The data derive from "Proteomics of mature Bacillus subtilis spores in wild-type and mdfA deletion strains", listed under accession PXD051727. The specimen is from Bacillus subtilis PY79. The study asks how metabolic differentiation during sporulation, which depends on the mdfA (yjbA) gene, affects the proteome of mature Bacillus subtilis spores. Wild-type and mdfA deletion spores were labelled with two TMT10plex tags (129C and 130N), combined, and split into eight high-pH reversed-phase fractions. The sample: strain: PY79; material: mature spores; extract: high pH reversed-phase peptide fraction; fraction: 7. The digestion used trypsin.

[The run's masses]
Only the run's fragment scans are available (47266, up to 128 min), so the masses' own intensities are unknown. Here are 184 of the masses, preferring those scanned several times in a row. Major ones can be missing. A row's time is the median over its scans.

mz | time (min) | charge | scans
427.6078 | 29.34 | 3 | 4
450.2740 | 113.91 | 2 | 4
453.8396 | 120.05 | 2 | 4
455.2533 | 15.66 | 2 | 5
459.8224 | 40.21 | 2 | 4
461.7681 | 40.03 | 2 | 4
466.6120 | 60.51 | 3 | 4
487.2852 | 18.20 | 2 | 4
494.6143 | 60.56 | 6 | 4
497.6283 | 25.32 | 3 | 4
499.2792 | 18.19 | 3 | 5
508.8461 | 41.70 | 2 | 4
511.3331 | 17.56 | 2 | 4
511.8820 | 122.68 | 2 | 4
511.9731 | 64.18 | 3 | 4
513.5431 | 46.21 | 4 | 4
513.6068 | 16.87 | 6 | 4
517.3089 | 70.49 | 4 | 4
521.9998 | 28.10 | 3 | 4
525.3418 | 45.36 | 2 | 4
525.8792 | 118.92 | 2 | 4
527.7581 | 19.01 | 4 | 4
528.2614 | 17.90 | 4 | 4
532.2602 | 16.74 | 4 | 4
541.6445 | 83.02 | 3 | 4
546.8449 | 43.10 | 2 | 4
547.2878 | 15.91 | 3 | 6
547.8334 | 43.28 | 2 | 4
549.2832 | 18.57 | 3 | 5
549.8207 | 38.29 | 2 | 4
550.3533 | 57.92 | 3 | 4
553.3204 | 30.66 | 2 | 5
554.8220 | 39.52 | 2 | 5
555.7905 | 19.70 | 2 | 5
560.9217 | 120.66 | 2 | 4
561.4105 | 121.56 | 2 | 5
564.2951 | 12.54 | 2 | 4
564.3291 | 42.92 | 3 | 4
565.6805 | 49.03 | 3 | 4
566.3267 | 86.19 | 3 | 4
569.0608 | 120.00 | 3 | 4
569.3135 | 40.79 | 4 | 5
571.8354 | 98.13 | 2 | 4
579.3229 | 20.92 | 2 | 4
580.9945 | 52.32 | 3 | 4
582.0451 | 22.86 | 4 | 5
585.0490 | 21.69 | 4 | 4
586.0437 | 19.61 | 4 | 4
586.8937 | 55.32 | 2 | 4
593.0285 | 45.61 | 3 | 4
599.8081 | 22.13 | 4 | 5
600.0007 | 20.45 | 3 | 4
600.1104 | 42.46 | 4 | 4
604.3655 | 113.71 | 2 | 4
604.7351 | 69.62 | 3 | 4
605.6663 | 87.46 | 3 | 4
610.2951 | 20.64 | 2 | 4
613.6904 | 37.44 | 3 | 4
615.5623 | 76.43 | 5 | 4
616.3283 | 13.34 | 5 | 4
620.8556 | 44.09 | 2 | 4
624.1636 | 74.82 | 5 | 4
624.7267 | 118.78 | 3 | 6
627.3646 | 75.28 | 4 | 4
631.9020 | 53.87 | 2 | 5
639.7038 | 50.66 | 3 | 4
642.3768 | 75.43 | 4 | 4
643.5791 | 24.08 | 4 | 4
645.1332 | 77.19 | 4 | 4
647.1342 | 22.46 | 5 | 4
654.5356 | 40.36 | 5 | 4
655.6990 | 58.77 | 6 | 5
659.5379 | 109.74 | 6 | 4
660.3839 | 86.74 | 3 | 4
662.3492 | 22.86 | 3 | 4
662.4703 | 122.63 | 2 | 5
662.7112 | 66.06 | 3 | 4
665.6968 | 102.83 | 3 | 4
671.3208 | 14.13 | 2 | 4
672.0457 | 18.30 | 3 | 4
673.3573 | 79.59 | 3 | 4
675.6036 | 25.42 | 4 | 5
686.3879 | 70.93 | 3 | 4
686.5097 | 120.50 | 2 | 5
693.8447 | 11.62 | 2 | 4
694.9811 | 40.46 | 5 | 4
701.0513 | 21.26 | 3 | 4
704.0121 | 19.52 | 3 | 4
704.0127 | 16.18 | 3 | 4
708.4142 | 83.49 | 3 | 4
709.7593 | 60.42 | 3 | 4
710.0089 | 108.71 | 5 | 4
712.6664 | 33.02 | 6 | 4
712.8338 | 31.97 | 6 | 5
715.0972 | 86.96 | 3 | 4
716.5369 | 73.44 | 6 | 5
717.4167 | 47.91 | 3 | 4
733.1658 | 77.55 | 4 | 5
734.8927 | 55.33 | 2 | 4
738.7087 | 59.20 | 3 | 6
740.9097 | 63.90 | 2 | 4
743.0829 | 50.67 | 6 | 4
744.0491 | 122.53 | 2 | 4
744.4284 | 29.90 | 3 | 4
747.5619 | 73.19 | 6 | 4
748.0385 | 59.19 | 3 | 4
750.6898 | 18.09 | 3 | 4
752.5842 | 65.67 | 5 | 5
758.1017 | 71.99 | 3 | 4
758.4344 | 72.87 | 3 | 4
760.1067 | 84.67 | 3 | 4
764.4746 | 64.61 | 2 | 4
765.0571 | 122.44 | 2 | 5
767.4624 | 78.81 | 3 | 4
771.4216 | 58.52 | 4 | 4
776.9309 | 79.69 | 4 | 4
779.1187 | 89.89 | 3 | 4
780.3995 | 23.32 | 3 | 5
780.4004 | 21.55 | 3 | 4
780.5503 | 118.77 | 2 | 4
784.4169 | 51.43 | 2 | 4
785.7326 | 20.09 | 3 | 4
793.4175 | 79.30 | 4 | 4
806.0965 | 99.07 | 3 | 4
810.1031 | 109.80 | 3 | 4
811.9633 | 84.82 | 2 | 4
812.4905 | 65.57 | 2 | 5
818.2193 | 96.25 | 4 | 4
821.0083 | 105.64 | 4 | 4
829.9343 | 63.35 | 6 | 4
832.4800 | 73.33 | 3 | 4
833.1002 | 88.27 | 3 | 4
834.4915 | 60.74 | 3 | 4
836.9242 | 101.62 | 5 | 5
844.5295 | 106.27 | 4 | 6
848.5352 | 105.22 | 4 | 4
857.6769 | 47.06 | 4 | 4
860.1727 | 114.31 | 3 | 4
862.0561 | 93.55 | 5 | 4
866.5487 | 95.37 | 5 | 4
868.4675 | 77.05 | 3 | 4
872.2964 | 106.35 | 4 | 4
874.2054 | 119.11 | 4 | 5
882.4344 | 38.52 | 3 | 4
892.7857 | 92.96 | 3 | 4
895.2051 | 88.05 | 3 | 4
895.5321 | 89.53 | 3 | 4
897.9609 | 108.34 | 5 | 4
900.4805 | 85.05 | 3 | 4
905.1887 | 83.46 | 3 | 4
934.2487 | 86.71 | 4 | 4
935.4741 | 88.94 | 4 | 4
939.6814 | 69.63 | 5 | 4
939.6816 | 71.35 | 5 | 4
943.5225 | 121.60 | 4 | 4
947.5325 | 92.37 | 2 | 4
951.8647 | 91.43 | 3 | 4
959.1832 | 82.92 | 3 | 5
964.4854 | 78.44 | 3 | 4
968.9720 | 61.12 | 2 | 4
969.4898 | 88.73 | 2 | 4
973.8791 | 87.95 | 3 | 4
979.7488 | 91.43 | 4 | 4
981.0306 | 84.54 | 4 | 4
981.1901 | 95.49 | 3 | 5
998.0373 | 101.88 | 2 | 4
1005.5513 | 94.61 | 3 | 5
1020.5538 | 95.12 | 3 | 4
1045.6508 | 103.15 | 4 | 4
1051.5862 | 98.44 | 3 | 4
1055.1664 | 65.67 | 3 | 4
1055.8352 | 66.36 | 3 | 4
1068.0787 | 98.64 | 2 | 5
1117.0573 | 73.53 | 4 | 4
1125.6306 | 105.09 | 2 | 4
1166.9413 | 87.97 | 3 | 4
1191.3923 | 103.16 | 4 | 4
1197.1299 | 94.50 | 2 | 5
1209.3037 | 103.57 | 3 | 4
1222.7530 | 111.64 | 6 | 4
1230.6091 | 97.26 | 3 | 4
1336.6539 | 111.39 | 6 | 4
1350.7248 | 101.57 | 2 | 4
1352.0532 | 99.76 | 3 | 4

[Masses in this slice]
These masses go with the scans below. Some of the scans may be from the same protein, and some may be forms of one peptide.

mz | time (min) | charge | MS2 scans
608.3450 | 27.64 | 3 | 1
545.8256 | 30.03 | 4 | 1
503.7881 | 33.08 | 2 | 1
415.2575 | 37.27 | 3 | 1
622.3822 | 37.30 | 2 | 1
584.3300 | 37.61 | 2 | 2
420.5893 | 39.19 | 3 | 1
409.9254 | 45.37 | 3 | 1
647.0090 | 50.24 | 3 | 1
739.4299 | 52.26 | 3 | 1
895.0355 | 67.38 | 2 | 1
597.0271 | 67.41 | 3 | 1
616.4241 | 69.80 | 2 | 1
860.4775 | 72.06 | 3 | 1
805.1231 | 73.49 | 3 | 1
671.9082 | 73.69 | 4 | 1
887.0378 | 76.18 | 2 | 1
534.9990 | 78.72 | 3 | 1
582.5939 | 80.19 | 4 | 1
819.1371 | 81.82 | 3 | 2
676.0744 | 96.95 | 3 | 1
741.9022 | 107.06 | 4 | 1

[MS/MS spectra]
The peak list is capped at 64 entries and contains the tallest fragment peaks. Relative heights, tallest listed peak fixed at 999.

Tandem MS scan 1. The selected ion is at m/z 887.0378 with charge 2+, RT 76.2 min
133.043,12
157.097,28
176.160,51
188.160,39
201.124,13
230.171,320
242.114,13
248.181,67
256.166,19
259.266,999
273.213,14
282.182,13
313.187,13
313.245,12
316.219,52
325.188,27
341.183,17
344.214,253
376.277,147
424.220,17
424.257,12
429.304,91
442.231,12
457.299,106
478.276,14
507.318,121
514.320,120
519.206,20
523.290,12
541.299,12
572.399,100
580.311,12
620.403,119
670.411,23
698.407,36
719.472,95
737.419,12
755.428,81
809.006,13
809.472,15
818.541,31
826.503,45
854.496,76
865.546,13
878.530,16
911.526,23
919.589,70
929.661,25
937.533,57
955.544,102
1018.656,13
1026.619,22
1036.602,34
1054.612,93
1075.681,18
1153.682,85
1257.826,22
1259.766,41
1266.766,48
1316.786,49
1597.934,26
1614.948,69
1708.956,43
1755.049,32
Marked peaks: y1 +K(+229.16) (376.277) | y2 +M (507.318) | y3 +I (620.403) | y4 +V (719.472) | y5 +V (818.541) | y6 +T (919.589) | y7 +V (1018.656) | y8 +G (1075.681) | y10 +PS (1259.766) | y11 +G (1316.786) | b1 +(+229.16)-N (344.214) | b2 +L (457.299) | b3 +G (514.320) | b5 +PS (698.407) | b6 +G (755.428) | b7 +V (854.496) | b8 +T (955.544) | b9 +V (1054.612) | b10 +V (1153.682) | b11 +I (1266.766) | b6-H2O (737.419) | b8-H2O (937.533) | b9-H2O (1036.602) | a1 (316.219) | a2 (429.304) | a5 (670.411) | a7 (826.503) | a9 (1026.619) | prec-NH3++ (878.530) | internal GV (157.097) | internal VT (201.124) | internal GPS (242.114) | internal PSGV (341.183) | internal PSGVT (442.231) | internal PSGVTV (541.299) | tag ion (230.171)
Matches:
  (+229.16)-NLGPSGVTVVIMK(+229.16) - 99%
From: Phosphoserine aminotransferase (serC, P80862)

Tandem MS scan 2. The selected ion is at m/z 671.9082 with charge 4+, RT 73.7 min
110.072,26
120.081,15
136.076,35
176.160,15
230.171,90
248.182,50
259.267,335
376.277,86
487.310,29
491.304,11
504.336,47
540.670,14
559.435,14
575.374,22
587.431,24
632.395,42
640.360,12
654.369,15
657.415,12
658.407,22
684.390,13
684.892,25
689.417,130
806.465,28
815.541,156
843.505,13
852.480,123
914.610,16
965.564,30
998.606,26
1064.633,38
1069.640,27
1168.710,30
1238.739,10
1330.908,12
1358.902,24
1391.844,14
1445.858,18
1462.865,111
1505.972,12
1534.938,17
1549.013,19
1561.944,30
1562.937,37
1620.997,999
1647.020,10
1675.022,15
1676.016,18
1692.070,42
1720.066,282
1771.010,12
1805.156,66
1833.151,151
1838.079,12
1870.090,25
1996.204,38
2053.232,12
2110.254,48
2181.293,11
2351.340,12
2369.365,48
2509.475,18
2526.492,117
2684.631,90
Marked peaks: y1 +K(+229.16) (376.277) | y2 +Q (504.336) | y3 +A (575.374) | y4 +G (632.395) | y5 +G (689.417) | y6 +Y (852.480) | y7 +I (965.564) | y8 +V (1064.633) | y12 (1771.010) | y13 +V (1870.090) | b1 +(+229.16)-K(+229.16) (587.431) | b3 +ID (815.541) | b4 +V (914.610) | b6 +SK(+229.16) (1358.902) | b7 +F (1505.972) | b8 +D (1620.997) | b9 +V (1720.066) | b10 +I (1833.151) | b11 +Y (1996.204) | b11++ (998.606) | b12 +G (2053.232) | b13 +G (2110.254) | b14 +A (2181.293) | y2-NH3 (487.310) | a1 (559.435) | a6 (1330.908) | a9 (1692.070) | a10 (1805.156) | prec (2684.631) | imm. F (120.081) | imm. Y (136.076) | tag ion (230.171)
Matches:
  (+229.16)-K(+229.16)IDVSK(+229.16)FDVIYGGAQK(+229.16) - 99%
From: Phosphoserine aminotransferase (serC, P80862)

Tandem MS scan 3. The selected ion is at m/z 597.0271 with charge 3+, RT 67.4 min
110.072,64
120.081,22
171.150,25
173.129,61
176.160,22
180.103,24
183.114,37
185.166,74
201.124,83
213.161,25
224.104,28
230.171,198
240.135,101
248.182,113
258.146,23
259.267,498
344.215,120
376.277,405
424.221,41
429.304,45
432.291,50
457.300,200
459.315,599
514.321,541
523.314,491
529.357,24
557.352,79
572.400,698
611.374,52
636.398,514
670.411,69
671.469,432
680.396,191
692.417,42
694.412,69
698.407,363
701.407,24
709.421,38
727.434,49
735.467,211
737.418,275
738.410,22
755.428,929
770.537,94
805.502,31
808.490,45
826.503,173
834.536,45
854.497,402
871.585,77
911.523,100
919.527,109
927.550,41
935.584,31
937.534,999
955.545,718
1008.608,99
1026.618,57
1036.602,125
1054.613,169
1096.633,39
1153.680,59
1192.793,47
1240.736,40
Against scan 1, the neutral mass is about 16.00 Da heavier. Recurring here: scan 1's b3, b5, b6, b7, b8, b9, b10 and y1. Shifted by that mass: that scan's y2 to 523.314, y3 to 636.398, y4 to 735.467, y5 to 834.536, y6 to 935.584.
Marked peaks: y1 +K(+229.16) (376.277) | y2 +M(+15.99) (523.314) | y3 +I (636.398) | y4 +V (735.467) | y5 +V (834.536) | y6 +T (935.584) | b1 +(+229.16)-N (344.215) | b2 +L (457.300) | b3 +G (514.321) | b4 +P (611.374) | b5 +S (698.407) | b6 +G (755.428) | b7 +V (854.497) | b8 +T (955.545) | b9 +V (1054.613) | b10 +V (1153.680) | y2-CH4SO (459.315) | y3-CH4SO (572.400) | y4-CH4SO (671.469) | y5-CH4SO (770.537) | y6-CH4SO (871.585) | b5-H2O (680.396) | b6-H2O (737.418) | b8-H2O (937.534) | b9-H2O (1036.602) | a2 (429.304) | a5 (670.411) | a6 (727.434) | a7 (826.503) | a8 (927.550) | a9 (1026.618) | internal VT-CO (173.129) | internal VT-H2O (183.114) | internal VI-CO (185.166) | internal VT (201.124) | internal VI (213.161) | internal GVT-H2O (240.135) | internal GVT (258.146) | tag ion (230.171)
Matches:
  (+229.16)-NLGPSGVTVVIM(+15.99)K(+229.16) - 99%
From: Phosphoserine aminotransferase (serC, P80862)

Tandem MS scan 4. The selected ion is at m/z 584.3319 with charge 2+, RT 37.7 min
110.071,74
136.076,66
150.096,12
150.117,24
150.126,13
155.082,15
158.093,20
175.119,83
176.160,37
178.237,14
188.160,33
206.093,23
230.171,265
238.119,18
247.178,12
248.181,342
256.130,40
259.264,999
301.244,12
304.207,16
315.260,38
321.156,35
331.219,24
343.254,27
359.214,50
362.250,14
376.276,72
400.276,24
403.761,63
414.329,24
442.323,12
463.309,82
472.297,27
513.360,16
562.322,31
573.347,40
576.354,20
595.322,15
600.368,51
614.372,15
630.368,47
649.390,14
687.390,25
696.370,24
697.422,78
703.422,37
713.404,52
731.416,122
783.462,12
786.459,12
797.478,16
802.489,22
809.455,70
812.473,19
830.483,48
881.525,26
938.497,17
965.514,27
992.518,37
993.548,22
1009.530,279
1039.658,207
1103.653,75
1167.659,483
Marked peaks: y1 +R (175.119) | y5 (595.322) | y6 +T (696.370) | y7 +L (809.455) | b1 +(+229.16)-E (359.214) | b2 +L (472.297) | b3 +T (573.347) | b4 +G (630.368) | b5 +T (731.416) | b6 +V (830.483) | b7 +Y (993.548) | y1-NH3 (158.093) | y2-NH3 (321.156) | b5-H2O (713.404) | b6-H2O (812.473) | a1 (331.219) | a5 (703.422) | a6 (802.489) | prec (1167.659) | imm. Y (136.076) | tag ion (230.171)
Matches:
  (+229.16)-ELTGTVYR - 99%
From: Uncharacterized protein YitL (yitL, O06747)

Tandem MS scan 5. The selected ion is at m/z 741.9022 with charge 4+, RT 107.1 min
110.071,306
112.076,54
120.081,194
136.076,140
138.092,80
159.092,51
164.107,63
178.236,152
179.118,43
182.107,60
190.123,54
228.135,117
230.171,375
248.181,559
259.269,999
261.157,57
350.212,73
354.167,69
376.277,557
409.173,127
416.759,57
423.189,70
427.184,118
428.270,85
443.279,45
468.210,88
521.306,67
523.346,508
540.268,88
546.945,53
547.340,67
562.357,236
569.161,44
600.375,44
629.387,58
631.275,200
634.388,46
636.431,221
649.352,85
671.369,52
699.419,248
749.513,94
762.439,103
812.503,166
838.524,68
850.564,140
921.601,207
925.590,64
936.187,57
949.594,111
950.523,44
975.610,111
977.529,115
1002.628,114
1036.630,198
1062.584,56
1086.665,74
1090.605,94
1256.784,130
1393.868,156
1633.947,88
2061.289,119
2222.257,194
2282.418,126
Marked peaks: nothing assigned
Matches: unassigned

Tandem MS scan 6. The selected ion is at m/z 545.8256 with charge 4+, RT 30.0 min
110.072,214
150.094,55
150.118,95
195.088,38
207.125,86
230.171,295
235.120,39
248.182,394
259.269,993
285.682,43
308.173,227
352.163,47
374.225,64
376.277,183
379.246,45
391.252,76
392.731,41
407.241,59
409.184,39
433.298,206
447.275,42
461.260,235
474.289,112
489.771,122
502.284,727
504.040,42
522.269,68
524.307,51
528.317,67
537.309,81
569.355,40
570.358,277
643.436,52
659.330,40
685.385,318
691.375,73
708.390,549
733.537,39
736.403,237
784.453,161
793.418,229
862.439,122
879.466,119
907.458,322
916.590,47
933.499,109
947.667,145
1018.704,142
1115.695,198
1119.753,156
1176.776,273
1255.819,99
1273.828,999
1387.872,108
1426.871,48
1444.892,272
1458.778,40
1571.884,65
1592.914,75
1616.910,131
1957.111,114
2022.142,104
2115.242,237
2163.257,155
Marked peaks: y1 +K(+229.16) (376.277) | y2 +K(+229.16) (733.537) | y4 +TL (947.667) | y5 +A (1018.704) | y6 +T (1119.753) | y7 +G (1176.776) | y8 +P (1273.828) | y9 +N (1387.872) | y10 +G (1444.892) | b2 +(+229.16)-SG (374.225) | b3 +Q (502.284) | b5 +PH (736.403) | b6 +G (793.418) | b7 +N (907.458) | y8-H2O (1255.819) | y10-H2O (1426.871) | b9-H2O++ (522.269) | b12-NH3++ (659.330) | a3 (474.289) | a7 (879.466) | internal HG (195.088) | internal PH-CO (207.125) | internal PH (235.120) | internal ATLK(+229.16) (643.436) | imm. H (110.072) | tag ion (230.171)
Matches:
  (+229.16)-SGQPHGNPGTATLK(+229.16)K(+229.16) - 99%
From: Putative dipeptidase YkvY (ykvY, O31689)

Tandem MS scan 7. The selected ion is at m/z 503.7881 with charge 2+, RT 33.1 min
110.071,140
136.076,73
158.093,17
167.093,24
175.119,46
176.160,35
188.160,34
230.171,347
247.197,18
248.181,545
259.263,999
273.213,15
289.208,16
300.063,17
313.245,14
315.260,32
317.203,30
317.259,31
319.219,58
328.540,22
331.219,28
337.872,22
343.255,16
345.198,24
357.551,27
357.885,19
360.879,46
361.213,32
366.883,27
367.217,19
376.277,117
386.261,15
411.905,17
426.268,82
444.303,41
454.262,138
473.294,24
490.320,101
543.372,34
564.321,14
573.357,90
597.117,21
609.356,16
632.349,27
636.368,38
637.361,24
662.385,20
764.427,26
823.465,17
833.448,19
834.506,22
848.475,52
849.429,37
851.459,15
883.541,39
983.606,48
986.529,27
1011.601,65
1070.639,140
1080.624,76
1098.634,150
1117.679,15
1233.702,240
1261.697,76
Marked peaks: y1 +R (175.119) | y6 (662.385) | b1 +(+229.16)-D (345.198) | b4 +SIS (632.349) | y1-NH3 (158.093) | a1 (317.203) | tag ion (230.171)
Matches:
  (+229.16)-DSISLSR - 90%
From: Putative dipeptidase YkvY (ykvY, O31689)

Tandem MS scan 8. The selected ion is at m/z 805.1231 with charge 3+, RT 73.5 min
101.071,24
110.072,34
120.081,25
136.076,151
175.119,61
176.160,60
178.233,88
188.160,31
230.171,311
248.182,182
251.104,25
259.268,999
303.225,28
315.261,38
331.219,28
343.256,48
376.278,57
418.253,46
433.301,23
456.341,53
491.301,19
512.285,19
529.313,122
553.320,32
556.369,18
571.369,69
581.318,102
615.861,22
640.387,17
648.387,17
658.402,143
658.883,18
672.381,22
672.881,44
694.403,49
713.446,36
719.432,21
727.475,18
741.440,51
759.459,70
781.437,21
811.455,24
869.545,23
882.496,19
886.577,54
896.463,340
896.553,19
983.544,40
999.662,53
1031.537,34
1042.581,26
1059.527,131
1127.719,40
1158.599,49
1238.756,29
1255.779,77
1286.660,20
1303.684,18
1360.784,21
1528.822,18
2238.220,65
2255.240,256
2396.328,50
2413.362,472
Marked peaks: y1 +R (175.119) | y5 (529.313) | y6 +K(+229.16) (886.577) | y7 +I (999.662) | y8 +Q (1127.719) | y9 +Q (1255.779) | y11++ +YV (759.459) | b1 +(+229.16)-T (331.219) | b2 +S (418.253) | b3 +Y (581.318) | b4 +L (694.403) | b5 +S (781.437) | b6 +D (896.463) | b7 +Y (1059.527) | b8 +V (1158.599) | b9 +Q (1286.660) | y5-NH3 (512.285) | y6-NH3 (869.545) | y9-NH3 (1238.756) | a1 (303.225) | a3 (553.320) | a7 (1031.537) | prec (2413.362) | internal QQIK(+229.16) (727.475) | imm. Q (101.071) | imm. Y (136.076) | tag ion (230.171)
Matches:
  (+229.16)-TSYLSDYVQQIK(+229.16)PSGIR - 99%
From: Putative aminotransferase YugH (yugH, Q795M6)

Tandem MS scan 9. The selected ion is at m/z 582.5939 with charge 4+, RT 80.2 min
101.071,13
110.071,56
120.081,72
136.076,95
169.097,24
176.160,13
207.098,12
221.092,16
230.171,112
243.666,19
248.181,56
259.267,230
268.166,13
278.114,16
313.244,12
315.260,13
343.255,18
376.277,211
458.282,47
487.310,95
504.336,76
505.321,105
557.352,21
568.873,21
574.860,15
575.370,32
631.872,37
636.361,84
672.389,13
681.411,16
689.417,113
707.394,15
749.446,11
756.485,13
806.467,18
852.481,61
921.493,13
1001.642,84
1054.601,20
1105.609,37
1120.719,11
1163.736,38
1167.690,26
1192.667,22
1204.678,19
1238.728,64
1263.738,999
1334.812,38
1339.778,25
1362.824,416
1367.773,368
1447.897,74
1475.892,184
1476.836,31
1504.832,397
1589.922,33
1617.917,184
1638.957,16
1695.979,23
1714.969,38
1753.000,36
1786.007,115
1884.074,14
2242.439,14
Compared with scan 2, the neutral mass is about 357.26 Da lighter. The peaks in common include scan 2's y1, y2, y3, y5 and y6. Moved by the same mass: that scan's b3 to 458.282 (b2 here), b4 to 557.352 (b3 here), b6 to 1001.642 (b5 here), b8 to 1263.738 (b7 here), b10 to 1475.892 (b9 here).
Marked peaks: y1 +K(+229.16) (376.277) | y2 +Q (504.336) | y3 +A (575.370) | y5 +GG (689.417) | y6 +Y (852.481) | b1 +(+229.16)-I (343.255) | b2 +D (458.282) | b3 +V (557.352) | b5 +SK(+229.16) (1001.642) | b6++ +F (574.860) | b7 +D (1263.738) | b9 +VI (1475.892) | b10 +Y (1638.957) | b11 +G (1695.979) | b12 +G (1753.000) | y2-NH3 (487.310) | y5-NH3 (672.389) | a1 (315.260) | a9 (1447.897) | internal YG (221.092) | internal YGG (278.114) | internal SK(+229.16)FD (707.394) | imm. Q (101.071) | imm. F (120.081) | imm. Y (136.076) | tag ion (230.171)
Matches:
  (+229.16)-IDVSK(+229.16)FDVIYGGAQK(+229.16) - 99%
From: Phosphoserine aminotransferase (serC, P80862)

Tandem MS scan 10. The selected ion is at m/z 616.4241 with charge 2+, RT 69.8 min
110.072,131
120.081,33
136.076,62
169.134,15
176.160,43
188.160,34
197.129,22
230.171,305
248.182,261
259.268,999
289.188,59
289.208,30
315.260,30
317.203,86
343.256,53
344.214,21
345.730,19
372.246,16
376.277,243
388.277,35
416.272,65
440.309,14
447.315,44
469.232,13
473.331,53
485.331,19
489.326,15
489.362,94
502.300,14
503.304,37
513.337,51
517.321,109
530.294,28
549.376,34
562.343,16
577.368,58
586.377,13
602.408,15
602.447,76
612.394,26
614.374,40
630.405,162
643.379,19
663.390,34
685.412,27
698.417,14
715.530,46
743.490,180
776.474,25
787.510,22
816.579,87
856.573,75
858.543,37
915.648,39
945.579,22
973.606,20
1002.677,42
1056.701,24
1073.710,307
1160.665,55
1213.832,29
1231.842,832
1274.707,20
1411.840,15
Marked peaks: y1 +K(+229.16) (376.277) | y2 +I (489.362) | y3 +L (602.447) | y4 +L (715.530) | y5 +T (816.579) | y6 +V (915.648) | b1 +(+229.16)-S (317.203) | b2 +V (416.272) | b3 +T (517.321) | b4 +L (630.405) | b5 +L (743.490) | b6 +I (856.573) | b4-H2O (612.394) | a1 (289.208) | a2 (388.277) | a3 (489.326) | a4 (602.408) | prec (1231.842) | tag ion (230.171)
Matches:
  (+229.16)-SVTLLIK(+229.16) - 99%
From: Peptide chain release factor 2 (prfB, P28367)

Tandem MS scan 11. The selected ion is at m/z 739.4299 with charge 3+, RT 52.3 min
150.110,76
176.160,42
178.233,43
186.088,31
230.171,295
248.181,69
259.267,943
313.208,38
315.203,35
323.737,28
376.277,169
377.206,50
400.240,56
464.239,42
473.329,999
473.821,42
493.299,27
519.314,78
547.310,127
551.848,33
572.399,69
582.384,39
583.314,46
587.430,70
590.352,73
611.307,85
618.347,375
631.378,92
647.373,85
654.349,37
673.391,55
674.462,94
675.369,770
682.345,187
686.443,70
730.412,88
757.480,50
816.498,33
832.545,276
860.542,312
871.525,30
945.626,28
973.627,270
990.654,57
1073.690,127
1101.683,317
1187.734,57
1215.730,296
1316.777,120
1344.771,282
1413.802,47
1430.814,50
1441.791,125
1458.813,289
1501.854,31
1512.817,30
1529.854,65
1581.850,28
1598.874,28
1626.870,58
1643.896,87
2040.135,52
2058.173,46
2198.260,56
Marked peaks: y1 +K(+229.16) (376.277) | y2 +P (473.329) | y3 +V (572.399) | y4 +N (686.443) | y5 +A (757.480) | y6 +N (871.525) | b1 +(+229.16)-K(+229.16) (587.430) | b2 +S (674.462) | b3 +W (860.542) | b4 +L (973.627) | b5 +Q (1101.683) | b6 +N (1215.730) | b7 +E (1344.771) | b8 +N (1458.813) | b9 +A (1529.854) | b10 +N (1643.896) | b8-NH3 (1441.791) | b9-NH3 (1512.817) | b10-NH3 (1626.870) | a3 (832.545) | a4 (945.626) | a5 (1073.690) | a6 (1187.734) | a7 (1316.777) | a8 (1430.814) | a9 (1501.854) | internal NA (186.088) | tag ion (230.171)
Matches:
  (+229.16)-K(+229.16)SWLQNENANVPK(+229.16) picked at isotope +1 - 99%
From: Phosphoserine aminotransferase (serC, P80862)

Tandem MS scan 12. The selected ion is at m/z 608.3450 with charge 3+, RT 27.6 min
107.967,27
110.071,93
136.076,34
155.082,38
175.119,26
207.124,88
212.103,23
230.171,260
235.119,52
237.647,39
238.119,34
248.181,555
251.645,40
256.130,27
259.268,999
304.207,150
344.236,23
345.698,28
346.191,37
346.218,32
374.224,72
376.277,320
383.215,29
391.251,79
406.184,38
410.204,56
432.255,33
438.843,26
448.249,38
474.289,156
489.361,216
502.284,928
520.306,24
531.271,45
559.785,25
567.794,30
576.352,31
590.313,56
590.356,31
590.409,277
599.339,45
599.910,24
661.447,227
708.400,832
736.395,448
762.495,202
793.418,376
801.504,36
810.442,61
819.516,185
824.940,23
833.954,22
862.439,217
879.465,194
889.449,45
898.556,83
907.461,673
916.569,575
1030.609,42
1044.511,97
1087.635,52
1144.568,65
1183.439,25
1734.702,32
Against scan 6, the neutral mass is about 357.26 Da lighter. Shared peaks include that scan's b2, b3, b5, b6, b7 and y1. Shifted by that mass: scan 6's y4 to 590.409 (y3 here), y5 to 661.447 (y4 here), y6 to 762.495 (y5 here), y7 to 819.516 (y6 here), y8 to 916.569 (y7 here).
Marked peaks: y1 +K(+229.16) (376.277) | y2 +L (489.361) | y3 +T (590.409) | y4 +A (661.447) | y5 +T (762.495) | y6 +G (819.516) | y7 +P (916.569) | y8 +N (1030.609) | y9 +G (1087.635) | b2 +(+229.16)-SG (374.224) | b3 +Q (502.284) | b4 +P (599.339) | b5 +H (736.395) | b6 +G (793.418) | b7 +N (907.461) | b9++ +PG (531.271) | y6-H2O (801.504) | y7-H2O (898.556) | b7-H2O (889.449) | b9-NH3 (1044.511) | b10-H2O (1144.568) | a3 (474.289) | a5 (708.400) | a7 (879.465) | internal PG (155.082) | internal PH-CO (207.124) | internal NP (212.103) | internal PH (235.119) | internal PGT-H2O (238.119) | internal PGT (256.130) | internal PHGN (406.184) | imm. H (110.071) | tag ion (230.171)
Matches:
  (+229.16)-SGQPHGNPGTATLK(+229.16) - 99%
From: Putative dipeptidase YkvY (ykvY, O31689)

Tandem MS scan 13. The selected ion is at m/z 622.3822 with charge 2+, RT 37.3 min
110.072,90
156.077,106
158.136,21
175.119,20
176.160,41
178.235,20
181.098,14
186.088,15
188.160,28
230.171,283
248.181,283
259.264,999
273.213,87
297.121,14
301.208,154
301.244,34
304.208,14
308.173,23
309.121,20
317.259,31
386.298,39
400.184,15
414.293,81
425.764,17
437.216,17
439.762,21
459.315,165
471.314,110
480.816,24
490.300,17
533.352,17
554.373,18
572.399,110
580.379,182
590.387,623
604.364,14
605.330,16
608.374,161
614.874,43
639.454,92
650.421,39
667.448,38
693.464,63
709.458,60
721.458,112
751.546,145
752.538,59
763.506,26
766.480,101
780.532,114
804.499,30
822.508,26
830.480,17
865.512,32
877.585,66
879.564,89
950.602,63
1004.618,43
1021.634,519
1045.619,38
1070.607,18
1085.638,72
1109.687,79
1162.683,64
Marked peaks: y5 (830.480) | b1 +(+229.16)-A (301.208) | b2 +L (414.293) | b3 +G (471.314) | b4 +H (608.374) | b5 +L (721.458) | y2-CH4SO (459.315) | y3-CH4SO (572.399) | y4-CH4SO (709.458) | y5-CH4SO (766.480) | y6-CH4SO (879.564) | b6-CH4SO (804.499) | a1 (273.213) | a2 (386.298) | a4 (580.379) | a5 (693.464) | prec-CH4SO++ (590.387) | imm. H (110.072) | tag ion (230.171)
Matches:
  (+229.16)-ALGHLM(+15.99)K(+229.16) - 90%
From: Uncharacterized protein YitL (yitL, O06747)

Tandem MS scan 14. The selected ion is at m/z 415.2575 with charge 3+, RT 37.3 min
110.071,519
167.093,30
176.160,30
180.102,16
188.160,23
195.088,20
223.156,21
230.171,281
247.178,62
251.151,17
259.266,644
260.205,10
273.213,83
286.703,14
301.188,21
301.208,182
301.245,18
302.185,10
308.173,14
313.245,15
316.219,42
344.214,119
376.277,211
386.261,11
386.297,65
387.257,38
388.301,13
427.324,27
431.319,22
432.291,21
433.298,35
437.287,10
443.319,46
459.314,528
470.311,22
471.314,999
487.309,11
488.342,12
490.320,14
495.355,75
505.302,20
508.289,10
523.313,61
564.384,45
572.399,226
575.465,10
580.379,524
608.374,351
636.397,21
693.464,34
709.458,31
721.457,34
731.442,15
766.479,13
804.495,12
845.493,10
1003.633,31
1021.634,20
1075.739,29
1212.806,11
The same neutral mass as scan 13, at another charge and at about the same time. The peaks in common include that scan's b1, b3, b4 and b5.
Marked peaks: y1 +K(+229.16) (376.277) | y2 +M(+15.99) (523.313) | y3 +L (636.397) | b1 +(+229.16)-A (301.208) | b3 +LG (471.314) | b4 +H (608.374) | b5 +L (721.457) | y2-CH4SO (459.314) | y2-H2O (505.302) | y3-CH4SO (572.399) | y4-CH4SO (709.458) | y5-CH4SO (766.479) | b6-CH4SO (804.495) | a1 (273.213) | a2 (386.297) | a3 (443.319) | a4 (580.379) | a5 (693.464) | internal GH-CO (167.093) | internal GH (195.088) | internal HL-CO (223.156) | internal HL (251.151) | internal LGH (308.173) | imm. H (110.071) | tag ion (230.171)
Matches:
  (+229.16)-ALGHLM(+15.99)K(+229.16) - 95%
From: Uncharacterized protein YitL (yitL, O06747)

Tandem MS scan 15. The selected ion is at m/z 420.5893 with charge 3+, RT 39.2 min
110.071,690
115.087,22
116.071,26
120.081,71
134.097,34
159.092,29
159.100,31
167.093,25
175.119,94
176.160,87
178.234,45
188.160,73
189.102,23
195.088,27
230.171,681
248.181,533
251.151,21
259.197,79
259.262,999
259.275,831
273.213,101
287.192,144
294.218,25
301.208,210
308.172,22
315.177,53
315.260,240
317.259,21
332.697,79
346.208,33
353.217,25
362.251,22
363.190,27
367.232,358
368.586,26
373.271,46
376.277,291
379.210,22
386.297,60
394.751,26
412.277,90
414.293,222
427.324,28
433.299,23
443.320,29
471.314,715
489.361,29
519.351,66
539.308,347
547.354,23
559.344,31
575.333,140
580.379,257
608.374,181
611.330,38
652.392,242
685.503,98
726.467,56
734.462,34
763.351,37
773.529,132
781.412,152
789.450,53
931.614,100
Relative to scan 14, the neutral mass is about 16.00 Da heavier. Recurring here: that scan's b1, b3, b4 and y1. Shifted by that mass: that scan's y2 to 539.308, y3 to 652.392.
Marked peaks: y1 +K(+229.16) (376.277) | y2 +M(+31.99) (539.308) | y3 +L (652.392) | y4 +H (789.450) | b1 +(+229.16)-A (301.208) | b2 +L (414.293) | b3 +G (471.314) | b4 +H (608.374) | a1 (273.213) | a2 (386.297) | a3 (443.320) | a4 (580.379) | internal LGH (308.172) | imm. H (110.071) | tag ion (230.171)
Matches:
  (+229.16)-ALGHLM(+31.99)K(+229.16) - 90%
From: Uncharacterized protein YitL (yitL, O06747)

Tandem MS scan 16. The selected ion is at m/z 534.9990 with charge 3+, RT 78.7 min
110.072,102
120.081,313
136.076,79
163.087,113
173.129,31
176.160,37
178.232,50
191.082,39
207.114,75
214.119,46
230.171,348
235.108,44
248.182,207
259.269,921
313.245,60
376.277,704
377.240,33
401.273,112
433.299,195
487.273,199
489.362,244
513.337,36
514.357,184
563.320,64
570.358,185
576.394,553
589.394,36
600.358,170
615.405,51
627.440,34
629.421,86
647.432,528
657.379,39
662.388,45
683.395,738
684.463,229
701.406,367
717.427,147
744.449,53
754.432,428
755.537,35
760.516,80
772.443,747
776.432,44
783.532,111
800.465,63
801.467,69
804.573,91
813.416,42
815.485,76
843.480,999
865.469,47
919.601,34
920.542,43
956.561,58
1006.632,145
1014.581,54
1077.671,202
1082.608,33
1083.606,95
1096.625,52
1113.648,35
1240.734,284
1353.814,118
Marked peaks: y1 +K(+229.16) (376.277) | y2 +L (489.362) | y3 +S (576.394) | y4 +A (647.432) | y5 +I (760.516) | b2 +(+229.16)-EQ (487.273) | b3 +L (600.358) | b4 +T (701.406) | b5 +A (772.443) | b6 +A (843.480) | b7 +I (956.561) | y4-H2O (629.421) | b4-H2O (683.395) | b5-H2O (754.432) | b9-H2O (1096.625) | a5 (744.449) | a6 (815.485) | tag ion (230.171)
Matches:
  (+229.16)-EQLTAAIASLK(+229.16) - 99%
From: Uncharacterized protein YuaE (yuaE, O32078)

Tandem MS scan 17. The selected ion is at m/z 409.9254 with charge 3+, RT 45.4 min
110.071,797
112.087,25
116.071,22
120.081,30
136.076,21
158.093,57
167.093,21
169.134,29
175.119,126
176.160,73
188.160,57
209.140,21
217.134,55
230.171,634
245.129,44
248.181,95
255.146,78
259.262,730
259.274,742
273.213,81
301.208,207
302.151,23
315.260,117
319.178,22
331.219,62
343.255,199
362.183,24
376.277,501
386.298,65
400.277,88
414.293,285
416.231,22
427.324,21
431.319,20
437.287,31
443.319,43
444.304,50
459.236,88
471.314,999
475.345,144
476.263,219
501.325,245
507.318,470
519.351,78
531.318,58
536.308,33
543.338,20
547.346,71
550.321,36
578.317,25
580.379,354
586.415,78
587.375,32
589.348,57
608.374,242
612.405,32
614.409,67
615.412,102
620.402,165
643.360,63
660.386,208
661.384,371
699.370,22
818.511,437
Against scan 13, the neutral mass is about 16.00 Da lighter. The peaks in common include that scan's b1, b2, b3 and b4.
Marked peaks: y1 +K(+229.16) (376.277) | y2 +M (507.318) | y3 +L (620.402) | b1 +(+229.16)-A (301.208) | b2 +L (414.293) | b3 +G (471.314) | b4 +H (608.374) | a1 (273.213) | a2 (386.298) | a3 (443.319) | a4 (580.379) | imm. H (110.071) | tag ion (230.171)
Matches:
  (+229.16)-ALGHLMK(+229.16) - 99%
From: Uncharacterized protein YitL (yitL, O06747)

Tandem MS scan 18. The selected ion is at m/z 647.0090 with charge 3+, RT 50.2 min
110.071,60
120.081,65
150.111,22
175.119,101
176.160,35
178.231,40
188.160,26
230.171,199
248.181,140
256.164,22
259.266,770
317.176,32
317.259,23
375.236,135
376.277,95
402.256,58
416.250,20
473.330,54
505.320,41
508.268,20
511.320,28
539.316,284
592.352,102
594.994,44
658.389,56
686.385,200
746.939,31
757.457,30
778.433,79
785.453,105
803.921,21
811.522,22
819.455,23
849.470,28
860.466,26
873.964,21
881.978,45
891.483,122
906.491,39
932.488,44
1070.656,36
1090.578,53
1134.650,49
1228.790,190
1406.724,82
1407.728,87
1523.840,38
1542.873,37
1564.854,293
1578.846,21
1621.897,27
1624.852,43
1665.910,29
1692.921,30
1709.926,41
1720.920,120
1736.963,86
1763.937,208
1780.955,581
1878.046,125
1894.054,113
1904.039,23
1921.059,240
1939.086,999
Marked peaks: y1 +K(+229.16) (376.277) | y2 +E (505.320) | y3 +S (592.352) | y4 +W (778.433) | y5 +A (849.470) | y6 +G (906.491) | b2 +(+229.16)-TA (402.256) | b3 +H (539.316) | b4 +F (686.385) | b5 +V (785.453) | b6 +M(+15.99) (932.488) | y8-CH4SO (1090.578) | b7-H2O++ (508.268) | a3 (511.320) | a4 (658.389) | a5 (757.457) | imm. H (110.071) | imm. F (120.081) | tag ion (230.171)
Matches:
  (+229.16)-TAHFVM(+15.99)TGAWSEK(+229.16) - 99%
From: Phosphoserine aminotransferase (serC, P80862)

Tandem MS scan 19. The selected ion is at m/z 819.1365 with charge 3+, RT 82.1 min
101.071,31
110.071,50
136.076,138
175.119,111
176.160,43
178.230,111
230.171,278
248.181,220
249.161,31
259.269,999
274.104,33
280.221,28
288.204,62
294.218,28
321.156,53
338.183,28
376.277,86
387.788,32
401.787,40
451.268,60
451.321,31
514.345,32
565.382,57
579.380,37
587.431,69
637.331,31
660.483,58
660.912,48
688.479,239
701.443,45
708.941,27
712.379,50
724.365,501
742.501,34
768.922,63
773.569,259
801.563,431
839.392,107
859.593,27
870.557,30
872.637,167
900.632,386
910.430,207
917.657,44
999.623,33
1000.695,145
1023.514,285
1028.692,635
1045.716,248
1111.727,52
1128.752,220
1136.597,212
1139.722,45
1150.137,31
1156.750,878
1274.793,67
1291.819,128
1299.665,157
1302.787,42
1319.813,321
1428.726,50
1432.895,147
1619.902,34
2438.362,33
Marked peaks: y1 +R (175.119) | y2 +Y (338.183) | y3 +L (451.268) | y5 +GE (637.331) | y6 +S (724.365) | y7 +D (839.392) | y8 +A (910.430) | y9 +L (1023.514) | y10 +L (1136.597) | y11 +Y (1299.665) | b1 +(+229.16)-K(+229.16) (587.431) | b1++ (294.218) | b2 +T (688.479) | b3 +L (801.563) | b4 +V (900.632) | b5 +Q (1028.692) | b6 +Q (1156.750) | b7 +Y (1319.813) | b8 +L (1432.895) | y2-NH3 (321.156) | b6-NH3 (1139.722) | b7-NH3 (1302.787) | a2 (660.483) | a3 (773.569) | a4 (872.637) | a5 (1000.695) | a6 (1128.752) | a7 (1291.819) | internal ADS (274.104) | imm. Q (101.071) | imm. Y (136.076) | tag ion (230.171)
Matches:
  (+229.16)-K(+229.16)TLVQQYLLADSGELYR - 99%
From: Putative RNase YutE (yutE, O32126)

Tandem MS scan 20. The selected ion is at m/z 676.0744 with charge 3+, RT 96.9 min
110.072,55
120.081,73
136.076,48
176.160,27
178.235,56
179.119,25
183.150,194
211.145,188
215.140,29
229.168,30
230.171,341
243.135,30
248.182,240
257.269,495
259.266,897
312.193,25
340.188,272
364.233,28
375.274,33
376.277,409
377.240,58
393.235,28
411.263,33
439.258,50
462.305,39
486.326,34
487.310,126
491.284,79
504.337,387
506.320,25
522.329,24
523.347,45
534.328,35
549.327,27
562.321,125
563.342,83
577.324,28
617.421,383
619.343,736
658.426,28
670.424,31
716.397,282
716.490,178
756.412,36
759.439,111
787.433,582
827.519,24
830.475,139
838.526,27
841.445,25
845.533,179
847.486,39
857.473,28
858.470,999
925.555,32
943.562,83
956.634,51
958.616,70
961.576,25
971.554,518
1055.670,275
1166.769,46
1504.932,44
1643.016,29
Marked peaks: y1 +K(+229.16) (376.277) | y2 +Q (504.337) | y3 +L (617.421) | y4 +V (716.490) | y5 +E (845.533) | y6 +L (958.616) | y7 +P (1055.670) | b1 +(+229.16)-F (377.240) | b2 +N (491.284) | b3 +A (562.321) | b4 +G (619.343) | b5 +P (716.397) | b6 +A (787.433) | b7 +A (858.470) | b8 +L (971.554) | y2-H2O (486.326) | y2-NH3 (487.310) | y5-H2O (827.519) | b7-NH3 (841.445) | a3 (534.328) | a6 (759.439) | a7 (830.475) | a8 (943.562) | internal LP-CO (183.150) | internal LP (211.145) | internal LE-CO (215.140) | internal LE (243.135) | internal PLE (340.188) | internal PLEV (439.258) | imm. F (120.081) | tag ion (230.171)
Matches:
  (+229.16)-FNAGPAALPLEVLQK(+229.16) - 99%
From: Phosphoserine aminotransferase (serC, P80862)

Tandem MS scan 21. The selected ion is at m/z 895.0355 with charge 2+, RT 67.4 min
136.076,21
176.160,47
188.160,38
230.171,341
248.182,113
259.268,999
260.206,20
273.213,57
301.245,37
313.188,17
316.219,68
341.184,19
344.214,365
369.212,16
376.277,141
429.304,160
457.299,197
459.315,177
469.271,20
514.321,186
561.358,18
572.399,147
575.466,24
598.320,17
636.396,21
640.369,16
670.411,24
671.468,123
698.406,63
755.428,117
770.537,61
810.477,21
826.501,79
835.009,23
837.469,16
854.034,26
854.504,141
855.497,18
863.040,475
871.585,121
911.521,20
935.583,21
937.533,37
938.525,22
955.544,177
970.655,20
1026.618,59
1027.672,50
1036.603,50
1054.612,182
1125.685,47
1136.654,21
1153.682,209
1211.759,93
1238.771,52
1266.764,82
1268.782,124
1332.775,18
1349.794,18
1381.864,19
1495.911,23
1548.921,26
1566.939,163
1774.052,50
Same neutral mass as scan 3, at another charge and at about the same time. Recurring here: that scan's b6, b7, b8, b9, b10, y1, y3 and y6.
Marked peaks: y1 +K(+229.16) (376.277) | y3 +IM(+15.99) (636.396) | y6 +TVV (935.583) | y11 (1332.775) | b1 +(+229.16)-N (344.214) | b2 +L (457.299) | b3 +G (514.321) | b5 +PS (698.406) | b6 +G (755.428) | b7 +V (854.504) | b8 +T (955.544) | b9 +V (1054.612) | b10 +V (1153.682) | b11 +I (1266.764) | y2-CH4SO (459.315) | y3-CH4SO (572.399) | y4-CH4SO (671.468) | y5-CH4SO (770.537) | y6-CH4SO (871.585) | y7-CH4SO (970.655) | y8-CH4SO (1027.672) | y10-CH4SO (1211.759) | y11-CH4SO (1268.782) | y12-CH4SO (1381.864) | b7-NH3 (837.469) | b8-H2O (937.533) | b8-NH3 (938.525) | b9-H2O (1036.603) | b10-NH3 (1136.654) | a1 (316.219) | a2 (429.304) | a5 (670.411) | a7 (826.501) | a9 (1026.618) | a10 (1125.685) | a11 (1238.771) | prec-CH4SO++ (863.040) | internal PSGV (341.184) | tag ion (230.171)
Matches:
  (+229.16)-NLGPSGVTVVIM(+15.99)K(+229.16) - 99%
From: Phosphoserine aminotransferase (serC, P80862)

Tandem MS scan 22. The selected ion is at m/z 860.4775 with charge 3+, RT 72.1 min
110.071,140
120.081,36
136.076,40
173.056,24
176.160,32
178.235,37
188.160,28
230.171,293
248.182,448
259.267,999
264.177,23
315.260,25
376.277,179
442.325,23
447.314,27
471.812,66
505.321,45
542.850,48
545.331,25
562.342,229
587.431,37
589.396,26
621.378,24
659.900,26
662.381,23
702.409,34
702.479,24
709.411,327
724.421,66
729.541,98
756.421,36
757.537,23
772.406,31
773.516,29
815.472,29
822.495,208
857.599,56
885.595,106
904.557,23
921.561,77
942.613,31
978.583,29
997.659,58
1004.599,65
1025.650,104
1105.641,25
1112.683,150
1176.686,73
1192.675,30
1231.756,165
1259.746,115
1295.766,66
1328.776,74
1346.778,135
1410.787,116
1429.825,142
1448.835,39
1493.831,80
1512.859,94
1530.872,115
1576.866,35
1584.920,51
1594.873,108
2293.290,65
Marked peaks: y1 +K(+229.16) (376.277) | y2 +E (505.321) | y3 +G (562.342) | y4 +F (709.411) | y5 +L (822.495) | y6 +V (921.561) | b1 +(+229.16)-K(+229.16) (587.431) | b3 +GI (757.537) | b4 +Q (885.595) | b5 +G (942.613) | b5++ (471.812) | b6++ +M(+15.99) (545.331) | b7 +S (1176.686) | b8++ +F (662.381) | b9 +S (1410.787) | b10++ +T (756.421) | y7-CH4SO (1004.599) | y9-CH4SO (1192.675) | b6-CH4SO (1025.650) | b7-CH4SO (1112.683) | b10-H2O (1493.831) | b11-CH4SO (1594.873) | a3 (729.541) | a4 (857.599) | imm. F (120.081) | tag ion (230.171)
Matches:
  (+229.16)-K(+229.16)GIQGM(+15.99)SFSTM(+15.99)VLFGEK(+229.16) - 99%
From: Putative dipeptidase YkvY (ykvY, O31689)

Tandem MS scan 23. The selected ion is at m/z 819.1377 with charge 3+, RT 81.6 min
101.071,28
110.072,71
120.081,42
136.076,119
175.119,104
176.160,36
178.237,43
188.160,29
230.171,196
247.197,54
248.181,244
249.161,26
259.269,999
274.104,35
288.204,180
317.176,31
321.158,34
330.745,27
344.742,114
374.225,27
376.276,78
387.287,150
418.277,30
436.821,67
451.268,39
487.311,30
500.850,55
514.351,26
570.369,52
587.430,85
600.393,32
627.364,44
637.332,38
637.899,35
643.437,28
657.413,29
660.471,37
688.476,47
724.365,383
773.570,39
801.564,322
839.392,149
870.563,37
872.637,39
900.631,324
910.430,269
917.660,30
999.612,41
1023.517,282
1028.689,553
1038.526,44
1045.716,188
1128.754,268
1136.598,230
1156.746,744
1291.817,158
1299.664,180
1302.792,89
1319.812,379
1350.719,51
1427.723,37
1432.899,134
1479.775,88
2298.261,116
The same precursor as scan 19. The peaks in common include scan 19's y3, y5, y6, y7, y8, y9, y10 and y11.
Marked peaks: y1 +R (175.119) | y3 +LY (451.268) | y5 +GE (637.332) | y6 +S (724.365) | y7 +D (839.392) | y8 +A (910.430) | y9 +L (1023.517) | y10 +L (1136.598) | y11 +Y (1299.664) | y12 +Q (1427.723) | b1 +(+229.16)-K(+229.16) (587.430) | b2 +T (688.476) | b2++ (344.742) | b3 +L (801.564) | b4 +V (900.631) | b5 +Q (1028.689) | b6 +Q (1156.746) | b7 +Y (1319.812) | b8 +L (1432.899) | y2-NH3 (321.158) | b6-NH3++ (570.369) | b7-NH3 (1302.792) | a3 (773.570) | a4 (872.637) | a6 (1128.754) | a7 (1291.817) | internal ADS (274.104) | imm. Q (101.071) | imm. Y (136.076) | tag ion (230.171)
Matches:
  (+229.16)-K(+229.16)TLVQQYLLADSGELYR - 99%
From: Putative RNase YutE (yutE, O32126)
Probable second peptide in the scan: (+229.16)-SGLLGISGFSSDLR, charge 2, m/z 819.46; its peaks: y2 (288.204) | b2 (374.225) | b3 (487.311) | b4 (600.393) | b5 (657.413) | y10 (1038.526) | b12 (1350.719)

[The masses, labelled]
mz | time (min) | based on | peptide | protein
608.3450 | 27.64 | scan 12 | (+229.16)-SGQPHGNPGTATLK(+229.16) | ykvY
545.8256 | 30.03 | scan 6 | (+229.16)-SGQPHGNPGTATLK(+229.16)K(+229.16) | ykvY
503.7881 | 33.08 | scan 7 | (+229.16)-DSISLSR | ykvY
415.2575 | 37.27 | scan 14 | (+229.16)-ALGHLM(+15.99)K(+229.16) | yitL
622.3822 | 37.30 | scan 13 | (+229.16)-ALGHLM(+15.99)K(+229.16) | yitL
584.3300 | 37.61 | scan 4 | (+229.16)-ELTGTVYR | yitL
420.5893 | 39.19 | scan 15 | (+229.16)-ALGHLM(+31.99)K(+229.16) | yitL
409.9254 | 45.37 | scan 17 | (+229.16)-ALGHLMK(+229.16) | yitL
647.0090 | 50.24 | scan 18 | (+229.16)-TAHFVM(+15.99)TGAWSEK(+229.16) | serC
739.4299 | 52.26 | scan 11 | (+229.16)-K(+229.16)SWLQNENANVPK(+229.16) picked at isotope +1 | serC
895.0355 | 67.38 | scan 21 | (+229.16)-NLGPSGVTVVIM(+15.99)K(+229.16) | serC
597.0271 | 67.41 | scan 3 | (+229.16)-NLGPSGVTVVIM(+15.99)K(+229.16) | serC
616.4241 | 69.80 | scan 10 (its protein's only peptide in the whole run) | (+229.16)-SVTLLIK(+229.16) | prfB (rests on one peptide)
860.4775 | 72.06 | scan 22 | (+229.16)-K(+229.16)GIQGM(+15.99)SFSTM(+15.99)VLFGEK(+229.16) | ykvY
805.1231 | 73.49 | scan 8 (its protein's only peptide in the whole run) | (+229.16)-TSYLSDYVQQIK(+229.16)PSGIR | yugH (rests on one peptide)
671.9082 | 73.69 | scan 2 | (+229.16)-K(+229.16)IDVSK(+229.16)FDVIYGGAQK(+229.16) | serC
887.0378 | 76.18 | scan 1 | (+229.16)-NLGPSGVTVVIMK(+229.16) | serC
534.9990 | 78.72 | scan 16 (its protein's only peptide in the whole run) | (+229.16)-EQLTAAIASLK(+229.16) | yuaE (rests on one peptide)
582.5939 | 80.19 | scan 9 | (+229.16)-IDVSK(+229.16)FDVIYGGAQK(+229.16) | serC
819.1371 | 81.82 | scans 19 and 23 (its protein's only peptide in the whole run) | (+229.16)-K(+229.16)TLVQQYLLADSGELYR | yutE (rests on one peptide)
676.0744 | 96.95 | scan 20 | (+229.16)-FNAGPAALPLEVLQK(+229.16) | serC
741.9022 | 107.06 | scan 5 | unknown | -

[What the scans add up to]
- Scans 1, 2, 3, 9, 11, 18, 20 and 21: 6 peptides of Phosphoserine aminotransferase (serC, P80862). These scans cover residues 7-21, 93-105 and 179-220 of its 359 residues.
- Scans 4, 13, 14, 15 and 17: 2 peptides of Uncharacterized protein YitL (yitL, O06747). These scans cover residues 169-176 and 277-283 of its 298 residues.
- Scans 6, 7, 12 and 22: 4 peptides of Putative dipeptidase YkvY (ykvY, O31689). These scans cover residues 105-111 and 184-215 of its 363 residues.